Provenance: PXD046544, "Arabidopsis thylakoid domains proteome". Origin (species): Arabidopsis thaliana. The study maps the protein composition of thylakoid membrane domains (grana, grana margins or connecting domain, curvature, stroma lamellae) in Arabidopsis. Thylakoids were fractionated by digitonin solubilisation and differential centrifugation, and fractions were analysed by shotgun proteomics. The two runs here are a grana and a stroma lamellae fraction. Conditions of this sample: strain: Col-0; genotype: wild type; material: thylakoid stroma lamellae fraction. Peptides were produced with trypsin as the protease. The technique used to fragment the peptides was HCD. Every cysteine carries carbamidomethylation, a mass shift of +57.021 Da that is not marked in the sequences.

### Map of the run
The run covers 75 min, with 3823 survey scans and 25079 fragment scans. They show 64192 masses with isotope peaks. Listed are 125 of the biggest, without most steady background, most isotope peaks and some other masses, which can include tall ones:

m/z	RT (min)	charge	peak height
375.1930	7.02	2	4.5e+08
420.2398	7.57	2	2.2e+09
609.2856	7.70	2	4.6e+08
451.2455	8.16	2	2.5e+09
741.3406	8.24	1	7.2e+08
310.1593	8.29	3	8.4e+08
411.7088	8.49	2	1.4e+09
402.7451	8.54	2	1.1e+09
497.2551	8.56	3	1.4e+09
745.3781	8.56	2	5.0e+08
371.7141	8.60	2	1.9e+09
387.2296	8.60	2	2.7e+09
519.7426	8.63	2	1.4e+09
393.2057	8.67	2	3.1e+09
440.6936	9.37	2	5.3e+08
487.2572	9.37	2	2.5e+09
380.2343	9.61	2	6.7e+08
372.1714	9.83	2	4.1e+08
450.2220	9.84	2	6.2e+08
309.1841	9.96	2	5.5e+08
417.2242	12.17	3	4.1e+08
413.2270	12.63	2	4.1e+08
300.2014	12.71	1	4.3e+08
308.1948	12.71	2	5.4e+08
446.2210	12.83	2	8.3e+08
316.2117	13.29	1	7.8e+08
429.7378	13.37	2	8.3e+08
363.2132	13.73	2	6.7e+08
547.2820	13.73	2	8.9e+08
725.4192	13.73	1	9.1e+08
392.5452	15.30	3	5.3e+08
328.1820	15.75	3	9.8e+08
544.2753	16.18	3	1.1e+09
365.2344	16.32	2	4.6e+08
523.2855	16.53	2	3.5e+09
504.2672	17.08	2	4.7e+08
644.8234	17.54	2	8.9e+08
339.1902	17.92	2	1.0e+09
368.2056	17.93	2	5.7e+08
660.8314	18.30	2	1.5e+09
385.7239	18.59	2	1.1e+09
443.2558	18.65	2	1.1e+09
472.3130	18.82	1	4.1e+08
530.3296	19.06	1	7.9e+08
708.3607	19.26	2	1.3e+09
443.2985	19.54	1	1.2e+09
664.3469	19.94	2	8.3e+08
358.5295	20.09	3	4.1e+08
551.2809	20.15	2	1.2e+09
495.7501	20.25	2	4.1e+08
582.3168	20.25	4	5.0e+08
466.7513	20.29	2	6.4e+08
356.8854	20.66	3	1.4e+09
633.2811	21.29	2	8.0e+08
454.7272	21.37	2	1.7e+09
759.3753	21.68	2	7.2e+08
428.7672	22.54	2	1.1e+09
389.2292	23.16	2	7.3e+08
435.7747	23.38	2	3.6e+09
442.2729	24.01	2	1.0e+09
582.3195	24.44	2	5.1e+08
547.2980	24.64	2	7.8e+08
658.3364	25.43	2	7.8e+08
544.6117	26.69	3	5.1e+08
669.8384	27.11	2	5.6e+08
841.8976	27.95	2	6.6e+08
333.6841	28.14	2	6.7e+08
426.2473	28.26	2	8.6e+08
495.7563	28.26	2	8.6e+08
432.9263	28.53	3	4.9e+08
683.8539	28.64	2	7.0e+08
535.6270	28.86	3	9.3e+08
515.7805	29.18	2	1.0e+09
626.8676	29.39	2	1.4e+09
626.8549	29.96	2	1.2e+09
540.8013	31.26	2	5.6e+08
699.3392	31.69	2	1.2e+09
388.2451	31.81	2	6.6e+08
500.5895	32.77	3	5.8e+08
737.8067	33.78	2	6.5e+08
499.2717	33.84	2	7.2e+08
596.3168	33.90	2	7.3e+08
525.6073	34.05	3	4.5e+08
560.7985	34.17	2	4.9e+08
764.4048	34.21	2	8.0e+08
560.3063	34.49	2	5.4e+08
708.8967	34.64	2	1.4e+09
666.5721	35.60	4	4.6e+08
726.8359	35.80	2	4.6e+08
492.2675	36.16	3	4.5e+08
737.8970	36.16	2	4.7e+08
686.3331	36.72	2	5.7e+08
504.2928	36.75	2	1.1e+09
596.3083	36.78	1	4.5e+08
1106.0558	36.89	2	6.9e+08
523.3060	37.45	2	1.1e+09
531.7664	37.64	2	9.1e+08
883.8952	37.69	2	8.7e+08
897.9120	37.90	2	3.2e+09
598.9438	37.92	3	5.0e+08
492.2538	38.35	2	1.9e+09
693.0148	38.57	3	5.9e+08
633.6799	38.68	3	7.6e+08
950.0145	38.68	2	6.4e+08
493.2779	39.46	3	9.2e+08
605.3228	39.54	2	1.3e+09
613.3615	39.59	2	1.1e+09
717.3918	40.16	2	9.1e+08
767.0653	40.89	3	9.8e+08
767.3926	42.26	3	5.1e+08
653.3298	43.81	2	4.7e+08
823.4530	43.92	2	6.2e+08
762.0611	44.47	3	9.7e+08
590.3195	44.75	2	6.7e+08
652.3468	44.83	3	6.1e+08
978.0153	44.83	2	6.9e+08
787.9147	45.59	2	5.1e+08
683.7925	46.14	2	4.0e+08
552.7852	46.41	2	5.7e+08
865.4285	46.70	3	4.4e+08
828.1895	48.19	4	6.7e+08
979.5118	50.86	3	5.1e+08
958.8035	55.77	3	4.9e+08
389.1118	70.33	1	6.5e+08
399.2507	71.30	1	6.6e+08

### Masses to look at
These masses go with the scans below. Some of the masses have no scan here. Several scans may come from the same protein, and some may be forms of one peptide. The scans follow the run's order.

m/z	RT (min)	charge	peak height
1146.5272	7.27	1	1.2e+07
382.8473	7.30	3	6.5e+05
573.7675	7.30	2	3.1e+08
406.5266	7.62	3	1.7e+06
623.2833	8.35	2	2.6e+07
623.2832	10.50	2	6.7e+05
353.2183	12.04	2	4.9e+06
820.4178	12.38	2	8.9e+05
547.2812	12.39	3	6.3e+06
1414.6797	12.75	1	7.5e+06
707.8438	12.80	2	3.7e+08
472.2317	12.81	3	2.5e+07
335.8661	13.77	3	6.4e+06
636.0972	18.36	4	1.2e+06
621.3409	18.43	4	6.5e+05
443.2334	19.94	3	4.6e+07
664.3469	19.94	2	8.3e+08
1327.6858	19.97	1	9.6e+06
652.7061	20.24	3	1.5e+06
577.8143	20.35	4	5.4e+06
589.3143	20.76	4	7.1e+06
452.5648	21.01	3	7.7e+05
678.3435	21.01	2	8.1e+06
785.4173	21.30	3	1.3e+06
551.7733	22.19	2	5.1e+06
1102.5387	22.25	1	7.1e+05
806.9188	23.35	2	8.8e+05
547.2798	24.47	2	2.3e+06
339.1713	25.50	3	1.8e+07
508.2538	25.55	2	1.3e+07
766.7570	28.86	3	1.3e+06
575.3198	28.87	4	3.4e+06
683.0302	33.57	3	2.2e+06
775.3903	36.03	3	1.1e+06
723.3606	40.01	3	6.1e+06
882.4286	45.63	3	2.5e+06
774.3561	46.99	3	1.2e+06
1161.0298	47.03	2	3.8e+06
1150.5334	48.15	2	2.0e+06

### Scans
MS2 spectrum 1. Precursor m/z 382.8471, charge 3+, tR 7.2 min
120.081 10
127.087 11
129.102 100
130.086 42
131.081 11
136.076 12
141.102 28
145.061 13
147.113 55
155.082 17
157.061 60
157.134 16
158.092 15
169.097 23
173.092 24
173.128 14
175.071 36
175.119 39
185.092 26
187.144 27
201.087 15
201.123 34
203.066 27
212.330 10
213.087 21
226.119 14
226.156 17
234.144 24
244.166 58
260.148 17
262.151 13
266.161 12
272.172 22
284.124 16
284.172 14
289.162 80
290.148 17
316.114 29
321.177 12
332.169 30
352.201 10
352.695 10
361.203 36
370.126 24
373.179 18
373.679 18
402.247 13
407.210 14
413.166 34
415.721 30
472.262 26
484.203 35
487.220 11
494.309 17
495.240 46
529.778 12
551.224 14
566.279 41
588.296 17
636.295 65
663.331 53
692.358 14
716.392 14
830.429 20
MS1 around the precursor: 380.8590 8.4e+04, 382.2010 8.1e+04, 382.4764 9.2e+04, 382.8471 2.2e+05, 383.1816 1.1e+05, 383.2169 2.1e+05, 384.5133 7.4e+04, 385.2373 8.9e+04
Top hit: AEDPAPASSSSK (prob. 99%)
From: Photosystem I reaction center subunit IV A, chloroplastic (PSAE1, Q9S831)
Fragment ions:
- 129.10: y1-H2O
- 130.09: y1-NH3
- 147.11: y1
- 173.09: a2
- 201.09: b2
- 234.14: y2
- 284.12: internal DPA
- 316.11: b3
- 321.18: y3
- 332.17: y7(2+)
- 407.21: y9-H2O(2+)
- 413.17: b4
- 484.20: b5
- 495.24: y5
- 566.28: y6
- 663.33: y7

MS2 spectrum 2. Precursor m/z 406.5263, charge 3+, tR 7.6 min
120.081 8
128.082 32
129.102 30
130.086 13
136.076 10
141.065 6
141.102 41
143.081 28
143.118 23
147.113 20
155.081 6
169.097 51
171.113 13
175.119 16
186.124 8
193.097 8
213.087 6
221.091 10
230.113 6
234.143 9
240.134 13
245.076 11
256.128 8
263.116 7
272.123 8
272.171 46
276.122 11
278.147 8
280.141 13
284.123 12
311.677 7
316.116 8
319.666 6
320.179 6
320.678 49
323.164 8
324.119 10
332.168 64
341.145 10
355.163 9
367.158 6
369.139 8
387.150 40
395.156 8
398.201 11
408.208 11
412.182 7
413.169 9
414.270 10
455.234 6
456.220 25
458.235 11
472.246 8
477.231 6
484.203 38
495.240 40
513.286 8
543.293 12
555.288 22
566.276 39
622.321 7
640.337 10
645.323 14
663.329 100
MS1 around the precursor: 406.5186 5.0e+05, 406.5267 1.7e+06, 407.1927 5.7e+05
Compared with scan 1, this peptide measures about 71.04 Da heavier. Recurring here: that scan's y1, y2, y5, y6, y7 and y7(2+). Shifted by that mass: that scan's b2 to 272.12 (b3 here), b3 to 387.15 (b4 here), b4 to 484.20 (b5 here).
Top hit: AAEDPAPASSSSK (prob. 99%)
From: Photosystem I reaction center subunit IV A, chloroplastic (PSAE1, Q9S831)
Fragment ions:
- 129.10: y1-H2O
- 130.09: y1-NH3
- 141.10: internal PA-CO
- 143.08: b2
- 147.11: y1
- 169.10: internal PA
- 213.09: internal DP
- 234.14: y2
- 240.13: internal APA
- 245.08: internal ED
- 256.13: internal PAS
- 272.12: b3
- 284.12: internal DPA
- 316.12: internal AED
- 323.16: y7-H2O(2+)
- 332.17: y7(2+)
- 369.14: b4-H2O
- 387.15: b4
- 408.21: y4
- 413.17: internal AEDP
- 477.23: y5-H2O
- 484.20: b5
- 495.24: y5
- 566.28: y6
- 645.32: y7-H2O
- 663.33: y7

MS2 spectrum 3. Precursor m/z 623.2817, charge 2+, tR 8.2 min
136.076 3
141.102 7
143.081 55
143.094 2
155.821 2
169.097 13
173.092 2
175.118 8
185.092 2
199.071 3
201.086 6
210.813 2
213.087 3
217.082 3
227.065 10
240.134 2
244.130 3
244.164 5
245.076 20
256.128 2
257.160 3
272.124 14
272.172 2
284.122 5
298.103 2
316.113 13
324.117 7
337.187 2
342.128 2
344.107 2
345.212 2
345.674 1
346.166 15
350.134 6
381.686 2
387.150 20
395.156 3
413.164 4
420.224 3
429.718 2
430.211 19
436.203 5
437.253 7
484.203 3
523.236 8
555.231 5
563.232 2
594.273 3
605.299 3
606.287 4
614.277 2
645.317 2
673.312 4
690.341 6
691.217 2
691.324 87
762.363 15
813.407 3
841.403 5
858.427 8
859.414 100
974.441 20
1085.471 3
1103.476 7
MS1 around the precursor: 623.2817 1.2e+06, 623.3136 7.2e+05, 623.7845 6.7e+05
Against scan 2, the neutral mass is about 27.99 Da heavier. The peaks in common include scan 2's b2, b3, b4 and b5. Shifted by that mass, divided by the ion's charge: scan 2's y4 to 436.20, y5 to 523.24, y6 to 594.27, y7 to 691.32, y7(2+) to 346.17.
Top hit: AAEDPAPASSSS[Formyl]K (prob. 65%); alternatively AAEDPAPASSS[Formyl]SK (prob. 10%); alternatively AAEDPAPASS[Formyl]SSK (prob. 10%)
From: Photosystem I reaction center subunit IV A, chloroplastic (PSAE1, Q9S831)
Fragment ions (best match):
- 141.10: internal PA-CO
- 143.08: b2
- 169.10: internal PA
- 173.09: internal AE-CO
- 185.09: internal DP-CO
- 201.09: internal AE
- 213.09: internal DP
- 217.08: internal ED-CO
- 227.07: internal ED-H2O
- 240.13: internal APA
- 244.13: a3
- 245.08: internal ED
- 256.13: internal PAS
- 272.12: b3
- 284.12: internal DPA
- 298.10: internal AED-H2O
- 316.11: internal AED
- 324.12: internal EDP-H2O
- 337.19: internal PAPA
- 342.13: internal EDP
- 346.17: y7(2+)
- 381.69: y8(2+)
- 387.15: b4
- 413.16: internal AEDP
- 430.21: y9(2+)
- 436.20: y4
- 484.20: b5
- 523.24: y5
- 594.27: y6
- 614.28: precursor-H2O(2+)
- 673.31: y7-H2O
- 691.32: y7
- 762.36: y8
- 841.40: y9-H2O
- 859.41: y9
- 974.44: y10
- 1085.47: y11-H2O
- 1103.48: y11

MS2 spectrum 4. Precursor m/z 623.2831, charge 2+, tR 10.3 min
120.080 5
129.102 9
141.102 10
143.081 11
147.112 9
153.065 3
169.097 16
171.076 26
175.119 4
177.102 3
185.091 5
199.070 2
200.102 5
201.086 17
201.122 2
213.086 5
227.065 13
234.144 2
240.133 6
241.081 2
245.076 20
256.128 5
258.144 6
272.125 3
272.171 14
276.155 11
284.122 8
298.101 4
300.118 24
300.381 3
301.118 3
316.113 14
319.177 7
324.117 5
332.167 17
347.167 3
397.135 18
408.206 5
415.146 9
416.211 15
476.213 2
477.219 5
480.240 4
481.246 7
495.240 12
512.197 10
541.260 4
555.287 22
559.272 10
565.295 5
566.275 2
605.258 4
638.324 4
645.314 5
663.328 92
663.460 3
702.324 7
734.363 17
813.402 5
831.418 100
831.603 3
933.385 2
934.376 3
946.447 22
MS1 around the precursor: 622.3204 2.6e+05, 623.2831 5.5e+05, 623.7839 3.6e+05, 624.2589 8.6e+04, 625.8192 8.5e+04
Relative to scan 2, the neutral mass is about 27.99 Da heavier. Shared peaks include scan 2's y1, y2, y4, y5, y6, y7 and y7(2+). Shifted by that mass: scan 2's b2 to 171.08, b3 to 300.12, b4 to 415.15, b5 to 512.20.
Top hit: [Formyl]-AAEDPAPASSSSK (prob. 85%); alternatively another sequence or form (prob. 15%)
From: Photosystem I reaction center subunit IV A, chloroplastic (PSAE1, Q9S831)
Fragment ions:
- 129.10: y1-H2O
- 141.10: internal PA-CO
- 143.08: a2
- 147.11: y1
- 153.07: b2-H2O
- 169.10: internal PA
- 171.08: b2
- 185.09: internal DP-CO
- 201.09: internal AE
- 213.09: internal DP
- 227.07: internal ED-H2O
- 234.14: y2
- 240.13: internal APA
- 245.08: internal ED
- 256.13: internal PAS
- 272.13: a3
- 284.12: internal DPA
- 298.10: internal AED-H2O
- 300.12: b3
- 316.11: internal AED
- 332.17: y7(2+)
- 397.14: b4-H2O
- 408.21: y4
- 415.15: b4
- 416.21: y9(2+)
- 495.24: y5
- 512.20: b5
- 566.28: y6
- 645.31: y7-H2O
- 663.33: y7
- 734.36: y8
- 813.40: y9-H2O
- 831.42: y9
- 946.45: y10

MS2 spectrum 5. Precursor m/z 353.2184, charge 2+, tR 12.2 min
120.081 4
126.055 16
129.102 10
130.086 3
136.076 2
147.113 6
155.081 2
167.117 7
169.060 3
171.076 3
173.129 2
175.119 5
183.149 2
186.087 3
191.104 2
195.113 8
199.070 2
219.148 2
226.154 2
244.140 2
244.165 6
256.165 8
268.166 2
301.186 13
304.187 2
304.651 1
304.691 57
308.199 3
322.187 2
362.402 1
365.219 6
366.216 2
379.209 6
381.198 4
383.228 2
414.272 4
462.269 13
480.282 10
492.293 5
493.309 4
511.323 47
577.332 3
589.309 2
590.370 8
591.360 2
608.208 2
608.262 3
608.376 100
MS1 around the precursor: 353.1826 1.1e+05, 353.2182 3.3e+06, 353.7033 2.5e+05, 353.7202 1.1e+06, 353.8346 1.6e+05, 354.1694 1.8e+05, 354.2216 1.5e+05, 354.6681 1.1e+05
Top hit: PPPIGPK (prob. 99%)
From: Photosystem I reaction center subunit IV A, chloroplastic (PSAE1, Q9S831) (or a close relative)
Fragment ions:
- 129.10: y1-H2O
- 130.09: y1-NH3
- 147.11: y1
- 155.08: internal GP
- 167.12: a2
- 195.11: b2
- 226.15: y2-H2O
- 244.17: y2
- 256.17: y5(2+)
- 268.17: internal PIG
- 301.19: y3
- 304.69: y6(2+)
- 308.20: internal PPI
- 365.22: internal PPIG
- 414.27: y4
- 462.27: b5
- 511.32: y5
- 608.38: y6

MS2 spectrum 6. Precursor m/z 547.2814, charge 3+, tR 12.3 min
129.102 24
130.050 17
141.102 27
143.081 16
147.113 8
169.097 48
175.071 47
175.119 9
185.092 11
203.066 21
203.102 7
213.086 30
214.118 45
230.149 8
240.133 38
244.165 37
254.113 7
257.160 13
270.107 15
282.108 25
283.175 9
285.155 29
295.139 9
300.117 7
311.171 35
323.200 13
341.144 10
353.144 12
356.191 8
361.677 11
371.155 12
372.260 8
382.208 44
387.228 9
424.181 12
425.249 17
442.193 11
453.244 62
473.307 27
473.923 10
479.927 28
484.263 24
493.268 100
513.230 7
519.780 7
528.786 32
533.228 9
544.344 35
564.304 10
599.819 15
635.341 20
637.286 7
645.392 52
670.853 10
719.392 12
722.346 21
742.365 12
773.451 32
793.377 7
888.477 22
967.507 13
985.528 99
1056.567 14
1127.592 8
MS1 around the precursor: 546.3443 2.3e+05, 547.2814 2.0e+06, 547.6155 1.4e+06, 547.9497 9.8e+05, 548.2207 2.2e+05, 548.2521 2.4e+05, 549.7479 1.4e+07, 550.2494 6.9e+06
Top hit: DSPAAAAAPDGATATKPK (prob. 99%)
From: Photosystem I reaction center subunit IV A, chloroplastic (PSAE1, Q9S831)
Fragment ions:
- 129.10: y1-H2O
- 141.10: internal PA-CO
- 143.08: internal AA
- 147.11: y1
- 169.10: internal PA
- 175.07: a2
- 185.09: internal SP
- 203.07: b2
- 213.09: internal PD
- 214.12: internal AAA
- 230.15: internal TK
- 240.13: internal PAA
- 244.17: y2
- 270.11: internal PDG
- 282.11: b3-H2O
- 285.16: internal AAAA
- 300.12: b3
- 311.17: internal PAAA
- 323.20: y6(2+)
- 341.14: internal APDG
- 353.14: b4-H2O
- 371.16: b4
- 372.26: y3
- 382.21: internal PAAAA
- 387.23: y8(2+)
- 424.18: b5-H2O
- 442.19: b5
- 453.24: internal PAAAAA
- 473.31: y4
- 479.93: y16(3+)
- 484.26: y10-H2O(2+)
- 493.27: y10(2+)
- 513.23: b6
- 519.78: y11-H2O(2+)
- 528.79: y11(2+)
- 544.34: y5
- 564.30: y12(2+)
- 599.82: y13(2+)
- 635.34: y14(2+)
- 637.29: b8-H2O
- 645.39: y6
- 719.39: y16(2+)
- 773.45: y8
- 888.48: y9
- 985.53: y10
- 1056.57: y11

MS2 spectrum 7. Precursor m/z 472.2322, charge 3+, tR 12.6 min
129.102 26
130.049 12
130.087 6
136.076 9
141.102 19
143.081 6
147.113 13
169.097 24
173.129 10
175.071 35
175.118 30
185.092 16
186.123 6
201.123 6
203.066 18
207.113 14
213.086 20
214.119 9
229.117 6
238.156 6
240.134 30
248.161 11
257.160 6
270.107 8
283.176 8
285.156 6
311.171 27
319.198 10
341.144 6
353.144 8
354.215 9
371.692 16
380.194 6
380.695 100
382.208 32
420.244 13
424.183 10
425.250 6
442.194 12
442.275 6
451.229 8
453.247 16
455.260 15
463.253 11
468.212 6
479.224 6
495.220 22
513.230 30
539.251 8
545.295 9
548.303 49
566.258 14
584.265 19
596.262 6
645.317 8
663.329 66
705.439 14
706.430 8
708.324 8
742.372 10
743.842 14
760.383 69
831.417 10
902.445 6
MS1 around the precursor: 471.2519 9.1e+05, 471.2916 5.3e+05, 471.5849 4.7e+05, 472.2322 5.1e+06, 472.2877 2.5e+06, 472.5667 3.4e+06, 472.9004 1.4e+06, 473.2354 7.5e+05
Relative to scan 6, this peptide measures about 225.15 Da lighter. The peaks in common include scan 6's b2, b5, b6 and y1. Shifted by that mass: scan 6's y4 to 248.16 (y2 here), y5 to 319.20 (y3 here), y6 to 420.24 (y4 here), y8 to 548.30 (y6 here), y9 to 663.33 (y7 here).
Top hit: DSPAAAAAPDGATATK (prob. 99%)
From: Photosystem I reaction center subunit IV A, chloroplastic (PSAE1, Q9S831)
Fragment ions:
- 129.10: y1-H2O
- 130.09: y1-NH3
- 141.10: internal PA-CO
- 143.08: internal AA
- 147.11: y1
- 169.10: internal PA
- 175.07: a2
- 185.09: internal SP
- 203.07: b2
- 213.09: internal PD
- 214.12: internal AAA
- 240.13: internal PAA
- 248.16: y2
- 270.11: internal PDG
- 285.16: internal AAAA
- 311.17: internal PAAA
- 319.20: y3
- 341.14: internal APDG
- 353.14: b4-H2O
- 371.69: y8-H2O(2+)
- 380.70: y8(2+)
- 382.21: internal PAAAA
- 420.24: y4
- 424.18: b5-H2O
- 442.19: b5
- 453.25: internal PAAAAA
- 495.22: b6-H2O
- 513.23: b6
- 548.30: y6
- 566.26: b7-H2O
- 584.27: b7
- 645.32: y7-H2O
- 663.33: y7
- 742.37: y8-H2O
- 760.38: y8
- 831.42: y9

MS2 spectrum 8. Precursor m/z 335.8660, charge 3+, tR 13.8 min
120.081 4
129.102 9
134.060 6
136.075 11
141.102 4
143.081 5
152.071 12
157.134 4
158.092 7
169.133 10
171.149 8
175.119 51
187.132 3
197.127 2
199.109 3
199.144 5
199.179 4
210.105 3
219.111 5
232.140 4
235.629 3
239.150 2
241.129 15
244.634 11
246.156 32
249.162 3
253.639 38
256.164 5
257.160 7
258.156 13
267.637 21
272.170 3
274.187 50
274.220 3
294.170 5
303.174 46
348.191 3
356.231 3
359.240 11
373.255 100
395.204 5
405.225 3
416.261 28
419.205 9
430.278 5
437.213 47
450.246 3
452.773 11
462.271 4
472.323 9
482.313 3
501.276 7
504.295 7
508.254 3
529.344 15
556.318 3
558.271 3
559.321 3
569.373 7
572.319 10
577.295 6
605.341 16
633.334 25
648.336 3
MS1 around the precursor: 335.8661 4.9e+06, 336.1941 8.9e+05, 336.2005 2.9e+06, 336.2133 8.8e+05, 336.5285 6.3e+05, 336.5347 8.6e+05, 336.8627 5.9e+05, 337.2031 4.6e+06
Top hit: none found

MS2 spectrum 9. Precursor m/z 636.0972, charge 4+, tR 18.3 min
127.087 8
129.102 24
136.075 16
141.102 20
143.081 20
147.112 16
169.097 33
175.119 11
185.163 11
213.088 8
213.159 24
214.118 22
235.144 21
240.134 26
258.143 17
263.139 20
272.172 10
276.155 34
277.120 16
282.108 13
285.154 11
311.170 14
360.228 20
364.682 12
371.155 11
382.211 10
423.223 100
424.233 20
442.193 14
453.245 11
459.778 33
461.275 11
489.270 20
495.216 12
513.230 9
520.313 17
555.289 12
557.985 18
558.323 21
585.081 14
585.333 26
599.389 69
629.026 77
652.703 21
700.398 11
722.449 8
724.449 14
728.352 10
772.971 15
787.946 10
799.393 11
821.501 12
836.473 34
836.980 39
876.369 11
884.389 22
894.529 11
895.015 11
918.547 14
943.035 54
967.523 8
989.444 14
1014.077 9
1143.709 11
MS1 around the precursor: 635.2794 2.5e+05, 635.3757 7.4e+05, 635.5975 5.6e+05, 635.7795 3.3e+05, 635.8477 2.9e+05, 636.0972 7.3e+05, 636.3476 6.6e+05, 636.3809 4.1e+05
Top hit: SKDSPAAAAAPDGATATKPKPPPIGPK (prob. 65%); alternatively another sequence or form (prob. 35%)
From: Photosystem I reaction center subunit IV A, chloroplastic (PSAE1, Q9S831), if the peptide is right
Fragment ions:
- 129.10: y1-H2O
- 147.11: y1
- 214.12: internal AAA
- 240.13: internal PAA
- 285.15: internal AAAA
- 311.17: internal PAAA
- 364.68: b8(2+)
- 371.16: internal DSPA
- 382.21: internal PAAAA
- 442.19: internal PDGAT
- 453.25: internal PAAAAA
- 513.23: internal PDGATA
- 557.99: y17(3+)
- 558.32: y17(3+) iso1
- 629.03: y20(3+)
- 652.70: y21(3+)
- 728.35: b8
- 787.95: y16(2+)
- 799.39: b9
- 836.47: y17(2+)
- 836.98: y17(2+) iso1
- 943.04: y20(2+)

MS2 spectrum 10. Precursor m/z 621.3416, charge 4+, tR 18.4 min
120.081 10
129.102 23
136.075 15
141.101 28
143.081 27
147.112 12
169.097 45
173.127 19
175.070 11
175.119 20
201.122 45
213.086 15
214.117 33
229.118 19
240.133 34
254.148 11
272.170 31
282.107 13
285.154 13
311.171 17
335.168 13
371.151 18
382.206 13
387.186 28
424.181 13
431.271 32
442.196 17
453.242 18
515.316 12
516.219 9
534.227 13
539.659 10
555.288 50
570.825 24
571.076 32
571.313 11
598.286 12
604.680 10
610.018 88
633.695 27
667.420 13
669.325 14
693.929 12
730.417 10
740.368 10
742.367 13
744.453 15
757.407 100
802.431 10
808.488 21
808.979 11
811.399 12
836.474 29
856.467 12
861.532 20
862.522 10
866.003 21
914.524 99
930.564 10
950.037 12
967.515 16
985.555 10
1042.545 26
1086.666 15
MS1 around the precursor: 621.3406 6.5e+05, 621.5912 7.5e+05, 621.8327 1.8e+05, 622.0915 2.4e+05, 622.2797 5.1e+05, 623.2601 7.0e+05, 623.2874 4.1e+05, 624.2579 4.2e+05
Relative to scan 6, this peptide measures about 842.51 Da heavier. The peaks in common include that scan's b4 and b5. Moved by the same mass, divided by the ion's charge: that scan's y2 to 1086.67 (y10 here), y6(2+) to 744.45 (y14(2+) here), y8(2+) to 808.49 (y16(2+) here), y10(2+) to 914.52 (y18(2+) here), y11(2+) to 950.04 (y19(2+) here).
Top hit: DSPAAAAAPDGATATKPKPPPIGPKR (prob. 99%)
From: Photosystem I reaction center subunit IV A, chloroplastic (PSAE1, Q9S831)
Fragment ions:
- 175.07: a2
- 175.12: y1
- 214.12: internal AAA
- 240.13: internal PAA
- 282.11: b3-H2O
- 285.15: internal AAAA
- 311.17: internal PAAA
- 371.15: b4
- 382.21: internal PAAAA
- 424.18: b5-H2O
- 431.27: y8(2+)
- 442.20: b5
- 453.24: internal PAAAAA
- 570.83: y24(4+)
- 571.08: y24(4+) iso1
- 610.02: y18(3+)
- 633.70: y19(3+)
- 667.42: y6
- 693.93: y13(2+)
- 744.45: y14(2+)
- 808.49: y16(2+)
- 811.40: b18(2+)
- 861.53: y8
- 866.00: y17(2+)
- 914.52: y18(2+)
- 950.04: y19(2+)
- 985.56: y20(2+)
- 1086.67: y10

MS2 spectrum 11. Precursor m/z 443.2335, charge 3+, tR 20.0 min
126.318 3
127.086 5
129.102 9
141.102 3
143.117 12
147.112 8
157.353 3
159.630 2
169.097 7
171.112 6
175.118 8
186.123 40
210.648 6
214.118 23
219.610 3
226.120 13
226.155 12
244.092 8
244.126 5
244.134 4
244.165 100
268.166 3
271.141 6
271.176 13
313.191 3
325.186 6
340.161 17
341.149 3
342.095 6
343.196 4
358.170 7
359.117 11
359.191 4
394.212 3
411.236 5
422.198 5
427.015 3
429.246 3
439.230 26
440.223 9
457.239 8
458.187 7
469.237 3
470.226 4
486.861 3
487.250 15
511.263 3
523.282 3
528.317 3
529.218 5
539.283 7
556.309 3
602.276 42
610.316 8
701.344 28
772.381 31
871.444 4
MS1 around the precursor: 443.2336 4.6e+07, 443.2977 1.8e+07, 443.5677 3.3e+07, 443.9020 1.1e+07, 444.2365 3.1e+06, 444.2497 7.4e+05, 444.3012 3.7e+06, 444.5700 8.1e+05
Top hit: NVGSVVAVDQDPK (prob. 99%)
From: Photosystem I reaction center subunit IV A, chloroplastic (PSAE1, Q9S831) (or a close relative)
Fragment ions:
- 129.10: y1-H2O
- 143.12: internal VA-CO
- 147.11: y1
- 171.11: internal VA
- 186.12: a2
- 214.12: b2
- 226.16: y2-H2O
- 244.09: internal DQ
- 244.13: y4(2+)
- 244.17: y2
- 271.14: b3
- 340.16: b4-H2O
- 341.15: b4-NH3
- 343.20: internal VGSV
- 358.17: b4
- 359.12: internal DQD
- 359.19: y3
- 429.25: a5
- 439.23: b5-H2O
- 457.24: b5
- 458.19: internal VDQD
- 469.24: y4-H2O
- 470.23: y4-NH3
- 487.25: y4
- 539.28: b6-NH3
- 556.31: b6
- 602.28: y5
- 610.32: b7-NH3
- 701.34: y6
- 772.38: y7
- 871.44: y8

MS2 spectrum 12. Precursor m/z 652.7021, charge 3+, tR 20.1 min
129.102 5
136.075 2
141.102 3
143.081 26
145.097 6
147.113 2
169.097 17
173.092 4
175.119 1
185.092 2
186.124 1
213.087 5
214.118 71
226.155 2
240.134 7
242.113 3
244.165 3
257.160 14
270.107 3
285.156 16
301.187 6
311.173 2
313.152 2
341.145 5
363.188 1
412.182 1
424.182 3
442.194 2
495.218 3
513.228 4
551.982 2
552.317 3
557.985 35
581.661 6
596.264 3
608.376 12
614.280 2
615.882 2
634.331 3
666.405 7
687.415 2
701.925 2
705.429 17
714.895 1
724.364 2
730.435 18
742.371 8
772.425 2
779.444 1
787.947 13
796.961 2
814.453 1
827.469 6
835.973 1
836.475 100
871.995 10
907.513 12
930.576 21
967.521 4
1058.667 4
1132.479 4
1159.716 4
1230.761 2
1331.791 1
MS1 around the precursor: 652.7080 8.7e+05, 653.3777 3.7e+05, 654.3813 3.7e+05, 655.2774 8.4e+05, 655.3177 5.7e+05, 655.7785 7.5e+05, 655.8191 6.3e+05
Relative to scan 5, the neutral mass is about 1250.66 Da heavier. Shared peaks include scan 5's y1, y2, y3 and y6.
Top hit: AAAAPDGATATKPKPPPIGPK (prob. 99%)
From: Photosystem I reaction center subunit IV A, chloroplastic (PSAE1, Q9S831)
Fragment ions:
- 129.10: y1-H2O
- 141.10: internal AP-CO
- 143.08: b2
- 145.10: internal AT-CO
- 147.11: y1
- 169.10: internal AP
- 173.09: internal AT
- 185.09: internal PD-CO
- 186.12: a3
- 213.09: internal PD
- 214.12: b3
- 226.16: y2-H2O
- 240.13: internal AAP
- 244.17: y2
- 257.16: a4
- 270.11: internal PDG
- 285.16: b4
- 301.19: y3
- 311.17: internal AAAP
- 341.15: internal APDG
- 442.19: internal PDGAT
- 513.23: internal PDGATA
- 581.66: y18(3+)
- 608.38: y6
- 615.88: y12(2+)
- 666.41: y13(2+)
- 701.93: y14(2+)
- 705.43: y7
- 730.44: y15(2+)
- 787.95: y16(2+)
- 827.47: y17-H2O(2+)
- 836.48: y17(2+)
- 872.00: y18(2+)
- 907.51: y19(2+)
- 930.58: y9
- 1058.67: y10
- 1159.72: y11
- 1230.76: y12

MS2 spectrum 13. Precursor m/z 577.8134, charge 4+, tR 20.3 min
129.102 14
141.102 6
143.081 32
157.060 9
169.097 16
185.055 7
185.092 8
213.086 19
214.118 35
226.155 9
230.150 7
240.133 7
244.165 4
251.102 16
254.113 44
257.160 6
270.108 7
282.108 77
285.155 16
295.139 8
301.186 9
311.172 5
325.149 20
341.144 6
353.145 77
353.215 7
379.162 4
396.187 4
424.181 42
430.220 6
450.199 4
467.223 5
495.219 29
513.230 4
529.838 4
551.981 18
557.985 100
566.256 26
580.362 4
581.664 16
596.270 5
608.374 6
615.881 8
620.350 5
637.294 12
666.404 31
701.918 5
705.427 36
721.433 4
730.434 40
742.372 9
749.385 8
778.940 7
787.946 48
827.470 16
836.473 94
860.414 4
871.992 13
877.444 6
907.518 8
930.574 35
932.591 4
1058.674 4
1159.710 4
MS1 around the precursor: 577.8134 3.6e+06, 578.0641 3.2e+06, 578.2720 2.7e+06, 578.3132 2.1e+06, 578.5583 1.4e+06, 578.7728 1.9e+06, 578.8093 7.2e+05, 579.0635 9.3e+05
Compared with scan 12, this peptide measures about 352.14 Da heavier. Recurring here: scan 12's y13(2+), y14(2+), y15(2+), y16(2+), y17(2+), y18(2+), y18(3+) and y19(2+). Moved by the same mass: that scan's b2 to 495.22 (b6 here), b3 to 566.26 (b7 here), b4 to 637.29 (b8 here).
Top hit: D[Dehydrated]SPAAAAAPDGATATKPKPPPIGPK (prob. 65%); alternatively DS[Dehydrated]PAAAAAPDGATATKPKPPPIGPK (prob. 15%); alternatively another sequence or form (prob. 20%)
From: Photosystem I reaction center subunit IV A, chloroplastic (PSAE1, Q9S831), if the peptide is right
Fragment ions (best match):
- 129.10: y1-H2O
- 141.10: internal PA-CO
- 143.08: internal AA
- 157.06: a2
- 169.10: internal PA
- 185.06: b2
- 185.09: internal SP
- 213.09: internal PD
- 214.12: internal AAA
- 226.16: y2-H2O
- 230.15: internal TK
- 240.13: internal PAA
- 244.17: y2
- 254.11: a3
- 270.11: internal PDG
- 282.11: b3
- 285.16: internal AAAA
- 301.19: y3
- 311.17: internal PAAA
- 325.15: a4
- 341.14: internal APDG
- 353.15: b4
- 353.22: y7(2+)
- 396.19: a5
- 424.18: b5
- 467.22: a6
- 495.22: b6
- 513.23: internal PDGATA
- 529.84: y10(2+)
- 557.99: y17(3+)
- 566.26: b7
- 580.36: y11(2+)
- 581.66: y18(3+)
- 608.37: y6
- 615.88: y12(2+)
- 637.29: b8
- 666.40: y13(2+)
- 701.92: y14(2+)
- 705.43: y7
- 721.43: y15-H2O(2+)
- 730.43: y15(2+)
- 778.94: y16-H2O(2+)
- 787.95: y16(2+)
- 827.47: y17-H2O(2+)
- 836.47: y17(2+)
- 871.99: y18(2+)
- 907.52: y19(2+)
- 930.57: y9
- 1058.67: y10
- 1159.71: y11

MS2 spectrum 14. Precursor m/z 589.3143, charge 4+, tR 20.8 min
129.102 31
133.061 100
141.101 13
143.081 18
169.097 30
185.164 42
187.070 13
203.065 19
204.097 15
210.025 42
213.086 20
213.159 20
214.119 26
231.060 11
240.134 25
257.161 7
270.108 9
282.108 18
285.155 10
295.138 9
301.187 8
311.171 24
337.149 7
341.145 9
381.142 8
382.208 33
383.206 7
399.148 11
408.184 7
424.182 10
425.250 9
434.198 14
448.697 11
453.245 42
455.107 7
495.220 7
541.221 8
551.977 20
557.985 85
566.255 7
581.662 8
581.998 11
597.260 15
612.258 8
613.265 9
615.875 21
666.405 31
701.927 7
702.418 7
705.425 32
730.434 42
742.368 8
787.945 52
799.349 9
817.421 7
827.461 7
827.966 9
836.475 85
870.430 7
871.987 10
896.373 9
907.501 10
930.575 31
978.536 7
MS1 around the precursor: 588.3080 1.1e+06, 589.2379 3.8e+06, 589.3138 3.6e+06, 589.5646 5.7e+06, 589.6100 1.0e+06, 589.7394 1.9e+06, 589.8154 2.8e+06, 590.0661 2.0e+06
Top hit: DS[Formyl]PAAAAAPDGATATKPKPPPIGPK (prob. 40%); alternatively another sequence or form (prob. 60%)
From: Photosystem I reaction center subunit IV A, chloroplastic (PSAE1, Q9S831), if the peptide is right
Fragment ions:
- 129.10: y1-H2O
- 141.10: internal PA-CO
- 143.08: internal AA
- 169.10: internal PA
- 203.07: a2
- 213.09: internal S[Formyl]P
- 214.12: internal AAA
- 231.06: b2
- 240.13: internal PAA
- 270.11: internal PDG
- 285.16: internal AAAA
- 301.19: y3
- 311.17: internal PAAA
- 341.15: internal APDG
- 381.14: b4-H2O
- 382.21: internal PAAAA
- 399.15: b4
- 453.25: internal PAAAAA
- 541.22: b6
- 557.99: y17(3+)
- 581.66: y18(3+)
- 582.00: y18(3+) iso1
- 612.26: b7
- 615.88: y12(2+)
- 666.41: y13(2+)
- 701.93: y14(2+)
- 705.43: y7
- 730.43: y15(2+)
- 787.95: y16(2+)
- 827.46: y17-H2O(2+)
- 827.97: y17-NH3(2+)
- 836.48: y17(2+)
- 871.99: y18(2+)
- 907.50: y19(2+)
- 930.58: y9
- 978.54: y21(2+)

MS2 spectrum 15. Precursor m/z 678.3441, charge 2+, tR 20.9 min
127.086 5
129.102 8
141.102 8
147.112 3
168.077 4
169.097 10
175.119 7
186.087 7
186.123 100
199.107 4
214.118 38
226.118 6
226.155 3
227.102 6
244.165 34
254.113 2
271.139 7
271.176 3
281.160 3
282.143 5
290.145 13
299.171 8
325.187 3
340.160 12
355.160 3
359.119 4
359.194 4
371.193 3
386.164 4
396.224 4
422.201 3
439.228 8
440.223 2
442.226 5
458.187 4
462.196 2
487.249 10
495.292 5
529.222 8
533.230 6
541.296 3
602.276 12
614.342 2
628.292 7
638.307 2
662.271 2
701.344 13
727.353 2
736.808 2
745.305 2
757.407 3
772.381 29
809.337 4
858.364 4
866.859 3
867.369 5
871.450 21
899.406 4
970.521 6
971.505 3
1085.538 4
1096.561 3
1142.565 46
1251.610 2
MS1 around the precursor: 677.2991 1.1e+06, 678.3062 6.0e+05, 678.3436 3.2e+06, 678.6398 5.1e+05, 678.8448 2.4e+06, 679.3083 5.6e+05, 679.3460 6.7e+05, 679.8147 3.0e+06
Relative to scan 11, the neutral mass is about 27.99 Da heavier. The peaks in common include scan 11's y1, y2, y3, y4, y5, y6, y7 and y8. Shifted by that mass: that scan's b4 to 386.16.
Top hit: NVGS[Formyl]VVAVDQDPK (prob. 90%)
From: Photosystem I reaction center subunit IV A, chloroplastic (PSAE1, Q9S831) (or a close relative)
Fragment ions:
- 129.10: y1-H2O
- 147.11: y1
- 186.12: a2
- 214.12: b2
- 226.16: y2-H2O
- 244.17: y2
- 254.11: b3-NH3
- 271.14: b3
- 359.12: internal DQD
- 359.19: y3
- 371.19: internal VGS[Formyl]V
- 386.16: b4
- 458.19: internal VDQD
- 487.25: y4
- 602.28: y5
- 638.31: b7-NH3
- 701.34: y6
- 772.38: y7
- 871.45: y8
- 970.52: y9
- 1085.54: y10
- 1142.57: y11

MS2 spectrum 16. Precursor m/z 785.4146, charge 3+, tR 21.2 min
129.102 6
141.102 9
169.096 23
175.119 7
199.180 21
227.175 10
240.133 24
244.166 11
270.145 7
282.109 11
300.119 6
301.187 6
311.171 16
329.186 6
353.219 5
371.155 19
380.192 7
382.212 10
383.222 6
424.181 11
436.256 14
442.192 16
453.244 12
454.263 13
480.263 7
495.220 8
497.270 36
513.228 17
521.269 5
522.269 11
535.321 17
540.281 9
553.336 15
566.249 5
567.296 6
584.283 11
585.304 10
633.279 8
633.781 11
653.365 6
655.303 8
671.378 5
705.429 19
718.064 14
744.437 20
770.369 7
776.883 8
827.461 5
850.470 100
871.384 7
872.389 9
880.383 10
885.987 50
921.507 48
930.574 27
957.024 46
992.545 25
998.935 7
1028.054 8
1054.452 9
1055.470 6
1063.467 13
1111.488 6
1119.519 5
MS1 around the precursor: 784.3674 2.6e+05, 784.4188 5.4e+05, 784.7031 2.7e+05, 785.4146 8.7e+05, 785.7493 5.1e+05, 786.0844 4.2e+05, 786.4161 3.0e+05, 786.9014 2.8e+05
Top hit: DSPAAAAAPDGAT[Formyl]ATKPKPPPIGPK (prob. 15%); alternatively DSPAAAAAPDGATAT[Formyl]KPKPPPIGPK (prob. 15%); alternatively DSPAAAAAPDGATATK[Formyl]PKPPPIGPK (prob. 5%); alternatively another sequence or form (prob. 65%)
From: Photosystem I reaction center subunit IV A, chloroplastic (PSAE1, Q9S831), if the peptide is right
Fragment ions (best match):
- 129.10: y1-H2O
- 141.10: internal PA-CO
- 169.10: internal PA
- 240.13: internal PAA
- 244.17: y2
- 282.11: b3-H2O
- 300.12: b3
- 301.19: y3
- 311.17: internal PAAA
- 353.22: y7(2+)
- 371.16: b4
- 424.18: b5-H2O
- 442.19: b5
- 453.24: internal PAAAAA
- 495.22: b6-H2O
- 513.23: b6
- 566.25: b7-H2O
- 655.30: b8
- 705.43: y7
- 718.06: y23(3+)
- 744.44: y15(2+)
- 850.47: y17(2+)
- 885.99: y18(2+)
- 921.51: y19(2+)
- 930.57: y9
- 957.02: y20(2+)
- 992.55: y21(2+)
- 1028.05: y22(2+)

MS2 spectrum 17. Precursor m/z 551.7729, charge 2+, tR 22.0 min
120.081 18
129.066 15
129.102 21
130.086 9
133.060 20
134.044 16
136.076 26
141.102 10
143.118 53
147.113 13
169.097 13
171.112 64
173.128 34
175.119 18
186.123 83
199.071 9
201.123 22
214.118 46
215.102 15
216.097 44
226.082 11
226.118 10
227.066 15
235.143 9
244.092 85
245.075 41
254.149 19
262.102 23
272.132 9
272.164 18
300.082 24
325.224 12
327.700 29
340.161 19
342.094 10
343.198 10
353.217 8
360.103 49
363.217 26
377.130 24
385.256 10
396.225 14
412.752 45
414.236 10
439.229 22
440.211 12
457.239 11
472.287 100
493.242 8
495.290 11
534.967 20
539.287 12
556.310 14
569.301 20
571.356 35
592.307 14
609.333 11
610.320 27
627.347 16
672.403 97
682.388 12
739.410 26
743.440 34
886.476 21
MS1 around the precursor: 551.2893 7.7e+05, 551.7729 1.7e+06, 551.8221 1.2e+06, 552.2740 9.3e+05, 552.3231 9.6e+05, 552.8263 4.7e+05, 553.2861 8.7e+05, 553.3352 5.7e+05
Relative to scan 11, this peptide measures about 225.15 Da lighter. Shared peaks include scan 11's b2, b5 and b6. Shifted by that mass: scan 11's y3 to 134.04 (y1 here), y4 to 262.10 (y2 here), y5 to 377.13 (y3 here).
Top hit: NVGSVVAVDQD (prob. 99%)
From: Photosystem I reaction center subunit IV A, chloroplastic (PSAE1, Q9S831) (or a close relative)
Fragment ions:
- 134.04: y1
- 186.12: a2
- 214.12: b2
- 244.09: y2-H2O
- 245.08: y2-NH3
- 262.10: y2
- 340.16: b4-H2O
- 343.20: internal VGSV
- 360.10: y3-NH3
- 377.13: y3
- 439.23: b5-H2O
- 440.21: b5-NH3
- 457.24: b5
- 539.29: b6-NH3
- 556.31: b6
- 609.33: b7-H2O
- 610.32: b7-NH3
- 627.35: b7

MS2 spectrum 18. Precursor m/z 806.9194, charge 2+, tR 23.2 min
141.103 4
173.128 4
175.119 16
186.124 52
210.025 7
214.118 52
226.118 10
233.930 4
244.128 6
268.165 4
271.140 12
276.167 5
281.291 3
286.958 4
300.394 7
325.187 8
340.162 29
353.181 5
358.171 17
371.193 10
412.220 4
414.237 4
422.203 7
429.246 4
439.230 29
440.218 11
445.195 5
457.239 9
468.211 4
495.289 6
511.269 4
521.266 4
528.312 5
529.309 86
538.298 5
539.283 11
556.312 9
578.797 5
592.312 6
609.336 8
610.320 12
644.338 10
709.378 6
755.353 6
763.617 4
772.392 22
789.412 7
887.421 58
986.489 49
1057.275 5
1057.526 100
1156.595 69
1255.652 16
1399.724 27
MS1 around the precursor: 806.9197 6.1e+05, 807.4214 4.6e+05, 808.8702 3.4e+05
Against scan 15, the neutral mass is about 257.15 Da heavier. Shared peaks include that scan's b2 and b3. Shifted by that mass: that scan's y11 to 1399.72 (y13 here).
Top hit: NVGSVVAVDQDPK[Formyl]TR (prob. 90%)
From: Photosystem I reaction center subunit IV A, chloroplastic (PSAE1, Q9S831) (or a close relative)
Fragment ions:
- 175.12: y1
- 186.12: a2
- 214.12: b2
- 226.12: internal VGS-H2O
- 244.13: internal VGS
- 271.14: b3
- 276.17: y2
- 340.16: b4-H2O
- 358.17: b4
- 429.25: a5
- 439.23: b5-H2O
- 440.22: b5-NH3
- 457.24: b5
- 528.31: a6
- 529.31: y4
- 538.30: b6-H2O
- 539.28: b6-NH3
- 556.31: b6
- 578.80: y10(2+)
- 609.34: b7-H2O
- 610.32: b7-NH3
- 644.34: y5
- 772.39: y6
- 887.42: y7
- 986.49: y8
- 1057.53: y9
- 1156.60: y10
- 1255.65: y11
- 1399.72: y13

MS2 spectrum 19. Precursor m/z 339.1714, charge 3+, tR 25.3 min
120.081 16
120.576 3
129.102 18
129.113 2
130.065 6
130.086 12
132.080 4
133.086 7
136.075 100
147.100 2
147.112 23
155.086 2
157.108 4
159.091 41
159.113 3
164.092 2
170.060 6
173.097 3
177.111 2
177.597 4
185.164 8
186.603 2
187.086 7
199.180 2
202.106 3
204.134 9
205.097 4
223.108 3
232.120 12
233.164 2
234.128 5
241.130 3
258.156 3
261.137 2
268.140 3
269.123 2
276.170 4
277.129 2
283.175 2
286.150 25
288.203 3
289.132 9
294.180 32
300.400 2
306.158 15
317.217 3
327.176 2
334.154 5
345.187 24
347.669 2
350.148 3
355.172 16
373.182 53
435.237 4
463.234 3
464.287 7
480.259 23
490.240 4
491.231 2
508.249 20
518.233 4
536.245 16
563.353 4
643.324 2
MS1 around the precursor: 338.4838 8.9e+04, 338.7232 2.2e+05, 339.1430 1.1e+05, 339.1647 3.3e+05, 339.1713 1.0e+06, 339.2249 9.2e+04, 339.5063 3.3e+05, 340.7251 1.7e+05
Top hit: RESYWFK (prob. 99%)
From: Photosystem I reaction center subunit IV A, chloroplastic (PSAE1, Q9S831)
Fragment ions:
- 120.08: imm(F)
- 129.10: y1-H2O
- 129.11: a1
- 130.09: y1-NH3
- 136.08: imm(Y)
- 147.11: y1
- 159.09: imm(W)
- 232.12: y3-NH3(2+)
- 258.16: a2
- 268.14: b2-H2O
- 269.12: b2-NH3
- 276.17: y2-H2O
- 286.15: b2
- 294.18: y2
- 306.16: internal WF-CO
- 334.15: internal WF
- 345.19: a3
- 350.15: internal YW
- 355.17: b3-H2O
- 373.18: b3
- 463.23: y3-NH3
- 480.26: y3
- 508.25: precursor(2+)
- 518.23: b4-H2O
- 536.25: b4
- 643.32: y4

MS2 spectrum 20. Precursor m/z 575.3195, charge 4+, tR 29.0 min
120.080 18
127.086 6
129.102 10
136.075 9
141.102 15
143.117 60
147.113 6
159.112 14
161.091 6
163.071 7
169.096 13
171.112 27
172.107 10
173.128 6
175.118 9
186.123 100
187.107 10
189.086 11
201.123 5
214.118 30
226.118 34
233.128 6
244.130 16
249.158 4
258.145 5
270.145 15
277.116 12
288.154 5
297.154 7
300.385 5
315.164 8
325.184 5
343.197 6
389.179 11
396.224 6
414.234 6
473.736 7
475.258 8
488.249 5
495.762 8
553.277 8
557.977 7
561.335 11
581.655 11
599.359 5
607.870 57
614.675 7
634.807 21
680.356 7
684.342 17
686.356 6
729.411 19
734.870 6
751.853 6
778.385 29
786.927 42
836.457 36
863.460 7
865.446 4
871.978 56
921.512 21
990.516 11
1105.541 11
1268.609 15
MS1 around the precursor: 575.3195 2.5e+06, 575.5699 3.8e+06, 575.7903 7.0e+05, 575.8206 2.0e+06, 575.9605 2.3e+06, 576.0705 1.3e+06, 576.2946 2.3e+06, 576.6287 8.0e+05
Relative to scan 18, this peptide measures about 685.42 Da heavier. Shared peaks include scan 18's b2 and y1. Shifted by that mass, divided by the ion's charge: scan 18's y10(2+) to 921.51 (y16(2+) here).
Top hit: NVGSVVAVDQDPKTRYPVVVR (prob. 90%)
From: Photosystem I reaction center subunit IV A, chloroplastic (PSAE1, Q9S831) (or a close relative)
Fragment ions:
- 136.08: imm(Y)
- 143.12: internal VA-CO
- 159.11: internal SV-CO
- 169.10: internal SV-H2O
- 171.11: internal VA
- 175.12: y1
- 186.12: a2
- 187.11: internal SV
- 214.12: b2
- 226.12: internal VGS-H2O
- 244.13: internal VGS
- 343.20: internal VGSV
- 557.98: y14(3+)
- 581.66: y15(3+)
- 599.36: y10-NH3(2+)
- 607.87: y10(2+)
- 614.68: y16(3+)
- 729.41: y12(2+)
- 786.93: y13(2+)
- 836.46: y14(2+)
- 863.46: y15-NH3(2+)
- 865.45: b16(2+)
- 871.98: y15(2+)
- 921.51: y16(2+)

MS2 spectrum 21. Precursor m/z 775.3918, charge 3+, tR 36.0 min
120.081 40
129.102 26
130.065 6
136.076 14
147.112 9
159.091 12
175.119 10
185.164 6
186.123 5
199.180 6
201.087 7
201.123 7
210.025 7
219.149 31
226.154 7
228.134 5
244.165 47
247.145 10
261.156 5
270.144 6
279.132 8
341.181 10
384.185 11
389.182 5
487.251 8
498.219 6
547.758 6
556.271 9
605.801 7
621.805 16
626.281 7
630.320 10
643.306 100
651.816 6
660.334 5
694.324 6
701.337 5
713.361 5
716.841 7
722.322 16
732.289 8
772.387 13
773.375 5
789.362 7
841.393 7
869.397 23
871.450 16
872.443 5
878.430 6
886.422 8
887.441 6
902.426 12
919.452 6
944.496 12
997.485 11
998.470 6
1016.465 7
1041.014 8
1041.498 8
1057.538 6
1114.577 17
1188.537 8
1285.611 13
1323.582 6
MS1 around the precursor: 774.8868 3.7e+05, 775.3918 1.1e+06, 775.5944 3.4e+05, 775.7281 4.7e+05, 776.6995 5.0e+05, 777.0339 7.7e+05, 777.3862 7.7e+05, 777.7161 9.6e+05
Relative to scan 11, the neutral mass is about 996.47 Da heavier. The peaks in common include that scan's y1, y2, y4, y6, y7 and y8.
Top hit: RESYWFKNVGSVVAVDQDPK (prob. 99%)
From: Photosystem I reaction center subunit IV A, chloroplastic (PSAE1, Q9S831)
Fragment ions:
- 120.08: imm(F)
- 129.10: y1-H2O
- 136.08: imm(Y)
- 147.11: y1
- 159.09: imm(W)
- 226.15: y2-H2O
- 244.17: y2
- 341.18: y3-H2O
- 487.25: y4
- 547.76: b8-NH3(2+)
- 556.27: b8(2+)
- 605.80: b9(2+)
- 694.32: a5
- 701.34: y6
- 722.32: b5
- 772.39: y7
- 841.39: a6
- 869.40: b6
- 871.45: y8
- 919.45: b16(2+)
- 997.49: b7
- 1041.01: b18(2+)
- 1057.54: y10
- 1114.58: y11

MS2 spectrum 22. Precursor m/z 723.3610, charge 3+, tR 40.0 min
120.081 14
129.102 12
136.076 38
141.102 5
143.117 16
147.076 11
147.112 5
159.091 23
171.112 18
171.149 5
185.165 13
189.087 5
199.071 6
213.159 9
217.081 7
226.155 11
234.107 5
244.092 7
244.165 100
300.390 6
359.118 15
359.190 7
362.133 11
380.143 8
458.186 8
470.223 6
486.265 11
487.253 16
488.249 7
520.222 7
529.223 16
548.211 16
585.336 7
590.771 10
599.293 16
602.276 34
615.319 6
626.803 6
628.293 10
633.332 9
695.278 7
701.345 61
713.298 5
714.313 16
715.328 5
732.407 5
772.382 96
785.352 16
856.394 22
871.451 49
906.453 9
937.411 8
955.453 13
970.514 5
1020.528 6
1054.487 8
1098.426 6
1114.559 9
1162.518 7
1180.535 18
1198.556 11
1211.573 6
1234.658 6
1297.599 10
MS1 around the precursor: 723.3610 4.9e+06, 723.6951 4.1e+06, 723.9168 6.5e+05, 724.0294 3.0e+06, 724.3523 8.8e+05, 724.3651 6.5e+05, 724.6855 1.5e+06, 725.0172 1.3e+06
Against scan 21, the neutral mass is about 156.09 Da lighter. Recurring here: that scan's y1, y2, y4, y6, y7, y8 and y11. Shifted by that mass: that scan's b6 to 713.30 (b5 here).
Top hit: ESYWFKNVGSVVAVDQDPK (prob. 99%)
From: Photosystem I reaction center subunit IV A, chloroplastic (PSAE1, Q9S831)
Fragment ions:
- 120.08: imm(F)
- 129.10: y1-H2O
- 136.08: imm(Y)
- 143.12: internal VA-CO
- 147.11: y1
- 159.09: imm(W)
- 171.11: internal VA
- 189.09: a2
- 199.07: b2-H2O
- 217.08: b2
- 226.16: y2-H2O
- 244.09: internal DQ
- 244.17: y2
- 359.12: internal DQD
- 359.19: y3
- 362.13: b3-H2O
- 380.14: b3
- 458.19: internal VDQD
- 470.22: y4-NH3
- 487.25: y4
- 548.21: b4-H2O
- 590.77: b10-H2O(2+)
- 602.28: y5
- 695.28: b5-H2O
- 701.35: y6
- 713.30: b5
- 772.38: y7
- 871.45: y8
- 937.41: b7-H2O
- 970.51: y9
- 1054.49: b8
- 1114.56: y11
- 1180.54: b10-H2O
- 1198.56: b10
- 1297.60: b11

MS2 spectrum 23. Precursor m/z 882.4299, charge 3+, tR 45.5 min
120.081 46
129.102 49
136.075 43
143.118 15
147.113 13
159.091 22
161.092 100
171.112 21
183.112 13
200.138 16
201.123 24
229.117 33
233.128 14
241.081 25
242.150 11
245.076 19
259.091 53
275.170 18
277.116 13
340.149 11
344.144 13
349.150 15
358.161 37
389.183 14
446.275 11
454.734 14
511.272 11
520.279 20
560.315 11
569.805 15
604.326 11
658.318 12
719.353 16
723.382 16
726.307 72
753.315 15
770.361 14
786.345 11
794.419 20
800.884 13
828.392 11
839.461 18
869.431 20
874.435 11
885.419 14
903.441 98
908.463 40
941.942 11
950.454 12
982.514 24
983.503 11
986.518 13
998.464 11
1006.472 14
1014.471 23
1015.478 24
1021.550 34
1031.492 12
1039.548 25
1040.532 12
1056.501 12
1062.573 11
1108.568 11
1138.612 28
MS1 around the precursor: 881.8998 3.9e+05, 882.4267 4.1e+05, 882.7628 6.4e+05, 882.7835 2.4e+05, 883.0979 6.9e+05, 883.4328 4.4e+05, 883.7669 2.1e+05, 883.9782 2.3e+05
Top hit: FAKVNYANISTNNYALDEVEEVAA (prob. 90%)
From: Photosystem I reaction center subunit IV A, chloroplastic (PSAE1, Q9S831)
Fragment ions:
- 120.08: imm(F)
- 136.08: imm(Y)
- 161.09: y2
- 242.15: y3-H2O
- 340.15: internal LDE-H2O
- 344.14: internal DEV
- 349.15: internal NYA
- 358.16: internal LDE
- 446.28: b4
- 454.73: b8(2+)
- 511.27: b9(2+)
- 560.32: b5
- 719.35: b13(2+)
- 723.38: b6
- 794.42: b7
- 800.88: b14(2+)
- 908.46: b8
- 941.94: b17-NH3(2+)
- 950.45: b17(2+)
- 1006.47: b18-NH3(2+)
- 1021.55: b9
- 1108.57: b10

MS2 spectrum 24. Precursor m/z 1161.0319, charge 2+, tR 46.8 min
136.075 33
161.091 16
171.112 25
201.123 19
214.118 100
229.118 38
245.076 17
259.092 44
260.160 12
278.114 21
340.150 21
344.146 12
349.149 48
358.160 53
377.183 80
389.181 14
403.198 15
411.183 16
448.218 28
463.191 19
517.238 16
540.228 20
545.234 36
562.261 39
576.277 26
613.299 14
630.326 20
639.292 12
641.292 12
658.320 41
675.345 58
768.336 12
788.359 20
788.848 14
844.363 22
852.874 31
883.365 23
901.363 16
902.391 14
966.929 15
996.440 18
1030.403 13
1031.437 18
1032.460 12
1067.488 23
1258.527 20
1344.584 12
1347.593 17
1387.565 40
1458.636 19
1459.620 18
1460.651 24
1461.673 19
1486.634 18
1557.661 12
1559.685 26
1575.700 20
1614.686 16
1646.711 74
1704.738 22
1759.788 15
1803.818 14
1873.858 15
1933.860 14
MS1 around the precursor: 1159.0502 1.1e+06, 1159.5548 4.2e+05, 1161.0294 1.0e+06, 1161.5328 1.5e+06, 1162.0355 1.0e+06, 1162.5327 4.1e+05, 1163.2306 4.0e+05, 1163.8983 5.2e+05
Top hit: VNYANISTNNYALDEVEEVAA and a sodium ion in place of a proton (+21.982 Da), position not fixed by the fragments (prob. 90%)
From: Photosystem I reaction center subunit IV A, chloroplastic (PSAE1, Q9S831)
Fragment ions:
- 136.08: imm(Y)
- 161.09: y2
- 171.11: internal VA
- 201.12: internal IS
- 214.12: b2
- 229.12: internal LD
- 245.08: internal DE
- 260.16: y3
- 278.11: internal NY
- 340.15: internal LDE-H2O
- 344.15: internal DEV
- 349.15: internal NYA
- 358.16: internal LDE
- 377.18: b3
- 411.18: y4
- 448.22: b4
- 463.19: internal NYAN
- 540.23: y5
- 545.23: b5-NH3
- 562.26: b5
- 639.29: y6
- 658.32: b6-NH3
- 675.35: b6
- 768.34: y7
- 883.37: y8
- 996.44: y9
- 1067.49: y10
- 1344.58: y12
- 1458.64: y13
- 1559.69: y14
- 1646.71: y15
- 1759.79: y16
- 1873.86: y17

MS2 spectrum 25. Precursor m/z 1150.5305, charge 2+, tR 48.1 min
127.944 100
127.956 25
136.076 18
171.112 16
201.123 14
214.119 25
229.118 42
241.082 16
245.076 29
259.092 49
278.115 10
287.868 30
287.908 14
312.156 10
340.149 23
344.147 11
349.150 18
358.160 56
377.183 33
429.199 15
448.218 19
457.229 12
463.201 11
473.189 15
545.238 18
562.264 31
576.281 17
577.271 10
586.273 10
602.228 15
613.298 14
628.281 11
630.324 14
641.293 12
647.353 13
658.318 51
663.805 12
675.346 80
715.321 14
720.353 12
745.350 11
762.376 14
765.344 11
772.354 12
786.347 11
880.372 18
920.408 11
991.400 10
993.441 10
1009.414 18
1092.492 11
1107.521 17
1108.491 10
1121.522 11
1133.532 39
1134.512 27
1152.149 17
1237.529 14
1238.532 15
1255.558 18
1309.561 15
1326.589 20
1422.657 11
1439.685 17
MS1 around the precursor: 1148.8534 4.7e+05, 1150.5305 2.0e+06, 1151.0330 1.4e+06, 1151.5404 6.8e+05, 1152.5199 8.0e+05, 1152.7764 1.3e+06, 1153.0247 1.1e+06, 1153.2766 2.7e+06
Relative to scan 24, the neutral mass is about 21.00 Da lighter. The peaks in common include scan 24's b2, b3, b4, b5 and b6.
Top hit: VNYANISTN[Deamidated]NYALDEVEEVAA (prob. 70%); alternatively VNYANISTNN[Deamidated]YALDEVEEVAA (prob. 25%)
From: Photosystem I reaction center subunit IV A, chloroplastic (PSAE1, Q9S831)
Fragment ions (best match):
- 136.08: imm(Y)
- 214.12: b2
- 340.15: internal LDE-H2O
- 344.15: internal DEV
- 349.15: internal NYA
- 358.16: internal LDE
- 377.18: b3
- 429.20: internal ALDE
- 448.22: b4
- 457.23: internal LDEV
- 473.19: internal DEVE
- 545.24: b5-NH3
- 562.26: b5
- 647.35: a6
- 658.32: b6-NH3
- 675.35: b6
- 745.35: b7-NH3
- 762.38: b7
- 1092.49: b10
- 1237.53: b11-H2O
- 1238.53: b11-NH3
- 1255.56: b11
- 1309.56: b12-NH3
- 1326.59: b12
- 1422.66: b13-NH3
- 1439.69: b13

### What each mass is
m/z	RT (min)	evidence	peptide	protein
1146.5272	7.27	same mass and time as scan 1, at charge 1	AEDPAPASSSSK	PSAE1
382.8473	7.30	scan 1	AEDPAPASSSSK	PSAE1
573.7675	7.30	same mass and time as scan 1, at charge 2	AEDPAPASSSSK	PSAE1
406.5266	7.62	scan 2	AAEDPAPASSSSK	PSAE1
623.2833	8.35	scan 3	AAEDPAPASSSS[Formyl]K (site uncertain)	PSAE1
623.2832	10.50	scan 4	[Formyl]-AAEDPAPASSSSK	PSAE1
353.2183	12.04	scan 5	PPPIGPK	PSAE1 (or a close relative)
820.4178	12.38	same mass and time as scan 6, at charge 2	DSPAAAAAPDGATATKPK	PSAE1
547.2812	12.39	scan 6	DSPAAAAAPDGATATKPK	PSAE1
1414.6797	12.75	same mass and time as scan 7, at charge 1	DSPAAAAAPDGATATK	PSAE1
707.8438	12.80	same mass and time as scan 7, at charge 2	DSPAAAAAPDGATATK	PSAE1
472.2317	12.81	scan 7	DSPAAAAAPDGATATK	PSAE1
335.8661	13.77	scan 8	unknown	-
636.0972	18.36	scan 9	SKDSPAAAAAPDGATATKPKPPPIGPK (uncertain)	PSAE1, if the peptide is right
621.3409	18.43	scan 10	DSPAAAAAPDGATATKPKPPPIGPKR	PSAE1
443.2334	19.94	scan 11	NVGSVVAVDQDPK	PSAE1 (or a close relative)
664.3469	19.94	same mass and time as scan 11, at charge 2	NVGSVVAVDQDPK	PSAE1 (or a close relative)
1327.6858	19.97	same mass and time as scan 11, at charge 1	NVGSVVAVDQDPK	PSAE1 (or a close relative)
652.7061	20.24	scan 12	AAAAPDGATATKPKPPPIGPK	PSAE1
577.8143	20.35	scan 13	D[Dehydrated]SPAAAAAPDGATATKPKPPPIGPK (uncertain)	PSAE1, if the peptide is right
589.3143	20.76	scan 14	DS[Formyl]PAAAAAPDGATATKPKPPPIGPK (only a guess)	PSAE1, if the peptide is right
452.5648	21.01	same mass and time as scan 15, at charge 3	NVGS[Formyl]VVAVDQDPK	PSAE1 (or a close relative)
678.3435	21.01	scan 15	NVGS[Formyl]VVAVDQDPK	PSAE1 (or a close relative)
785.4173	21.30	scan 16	DSPAAAAAPDGAT[Formyl]ATKPKPPPIGPK (only a guess)	PSAE1, if the peptide is right
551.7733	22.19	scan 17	NVGSVVAVDQD	PSAE1 (or a close relative)
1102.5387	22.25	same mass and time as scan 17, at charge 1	NVGSVVAVDQD	PSAE1 (or a close relative)
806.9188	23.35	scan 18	NVGSVVAVDQDPK[Formyl]TR	PSAE1 (or a close relative)
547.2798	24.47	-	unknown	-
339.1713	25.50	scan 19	RESYWFK	PSAE1
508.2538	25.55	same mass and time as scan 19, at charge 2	RESYWFK	PSAE1
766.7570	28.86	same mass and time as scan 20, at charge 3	NVGSVVAVDQDPKTRYPVVVR	PSAE1 (or a close relative)
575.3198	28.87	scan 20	NVGSVVAVDQDPKTRYPVVVR	PSAE1 (or a close relative)
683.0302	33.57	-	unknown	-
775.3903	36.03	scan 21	RESYWFKNVGSVVAVDQDPK	PSAE1
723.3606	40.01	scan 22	ESYWFKNVGSVVAVDQDPK	PSAE1
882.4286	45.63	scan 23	FAKVNYANISTNNYALDEVEEVAA	PSAE1
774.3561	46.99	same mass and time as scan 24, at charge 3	VNYANISTNNYALDEVEEVAA, carrying a sodium ion in place of a proton (+21.982 Da) at an undetermined site	PSAE1
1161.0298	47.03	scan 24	VNYANISTNNYALDEVEEVAA + a sodium ion in place of a proton (+21.982 Da) (site open)	PSAE1
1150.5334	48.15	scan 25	VNYANISTN[Deamidated]NYALDEVEEVAA (site uncertain)	PSAE1

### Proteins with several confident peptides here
- Scans 1, 2, 3, 4, 5, 6, 7, 10, 11, 12, 15, 17, 18, 19, 20, 21, 22, 23, 24 and 25: 16 peptides of Photosystem I reaction center subunit IV A, chloroplastic (PSAE1, Q9S831). These scans cover residues 45-83 and 92-143 of its 143 residues. 5 of the peptides could also come from a close relative. Scans 9, 13, 14 and 16 may belong here too.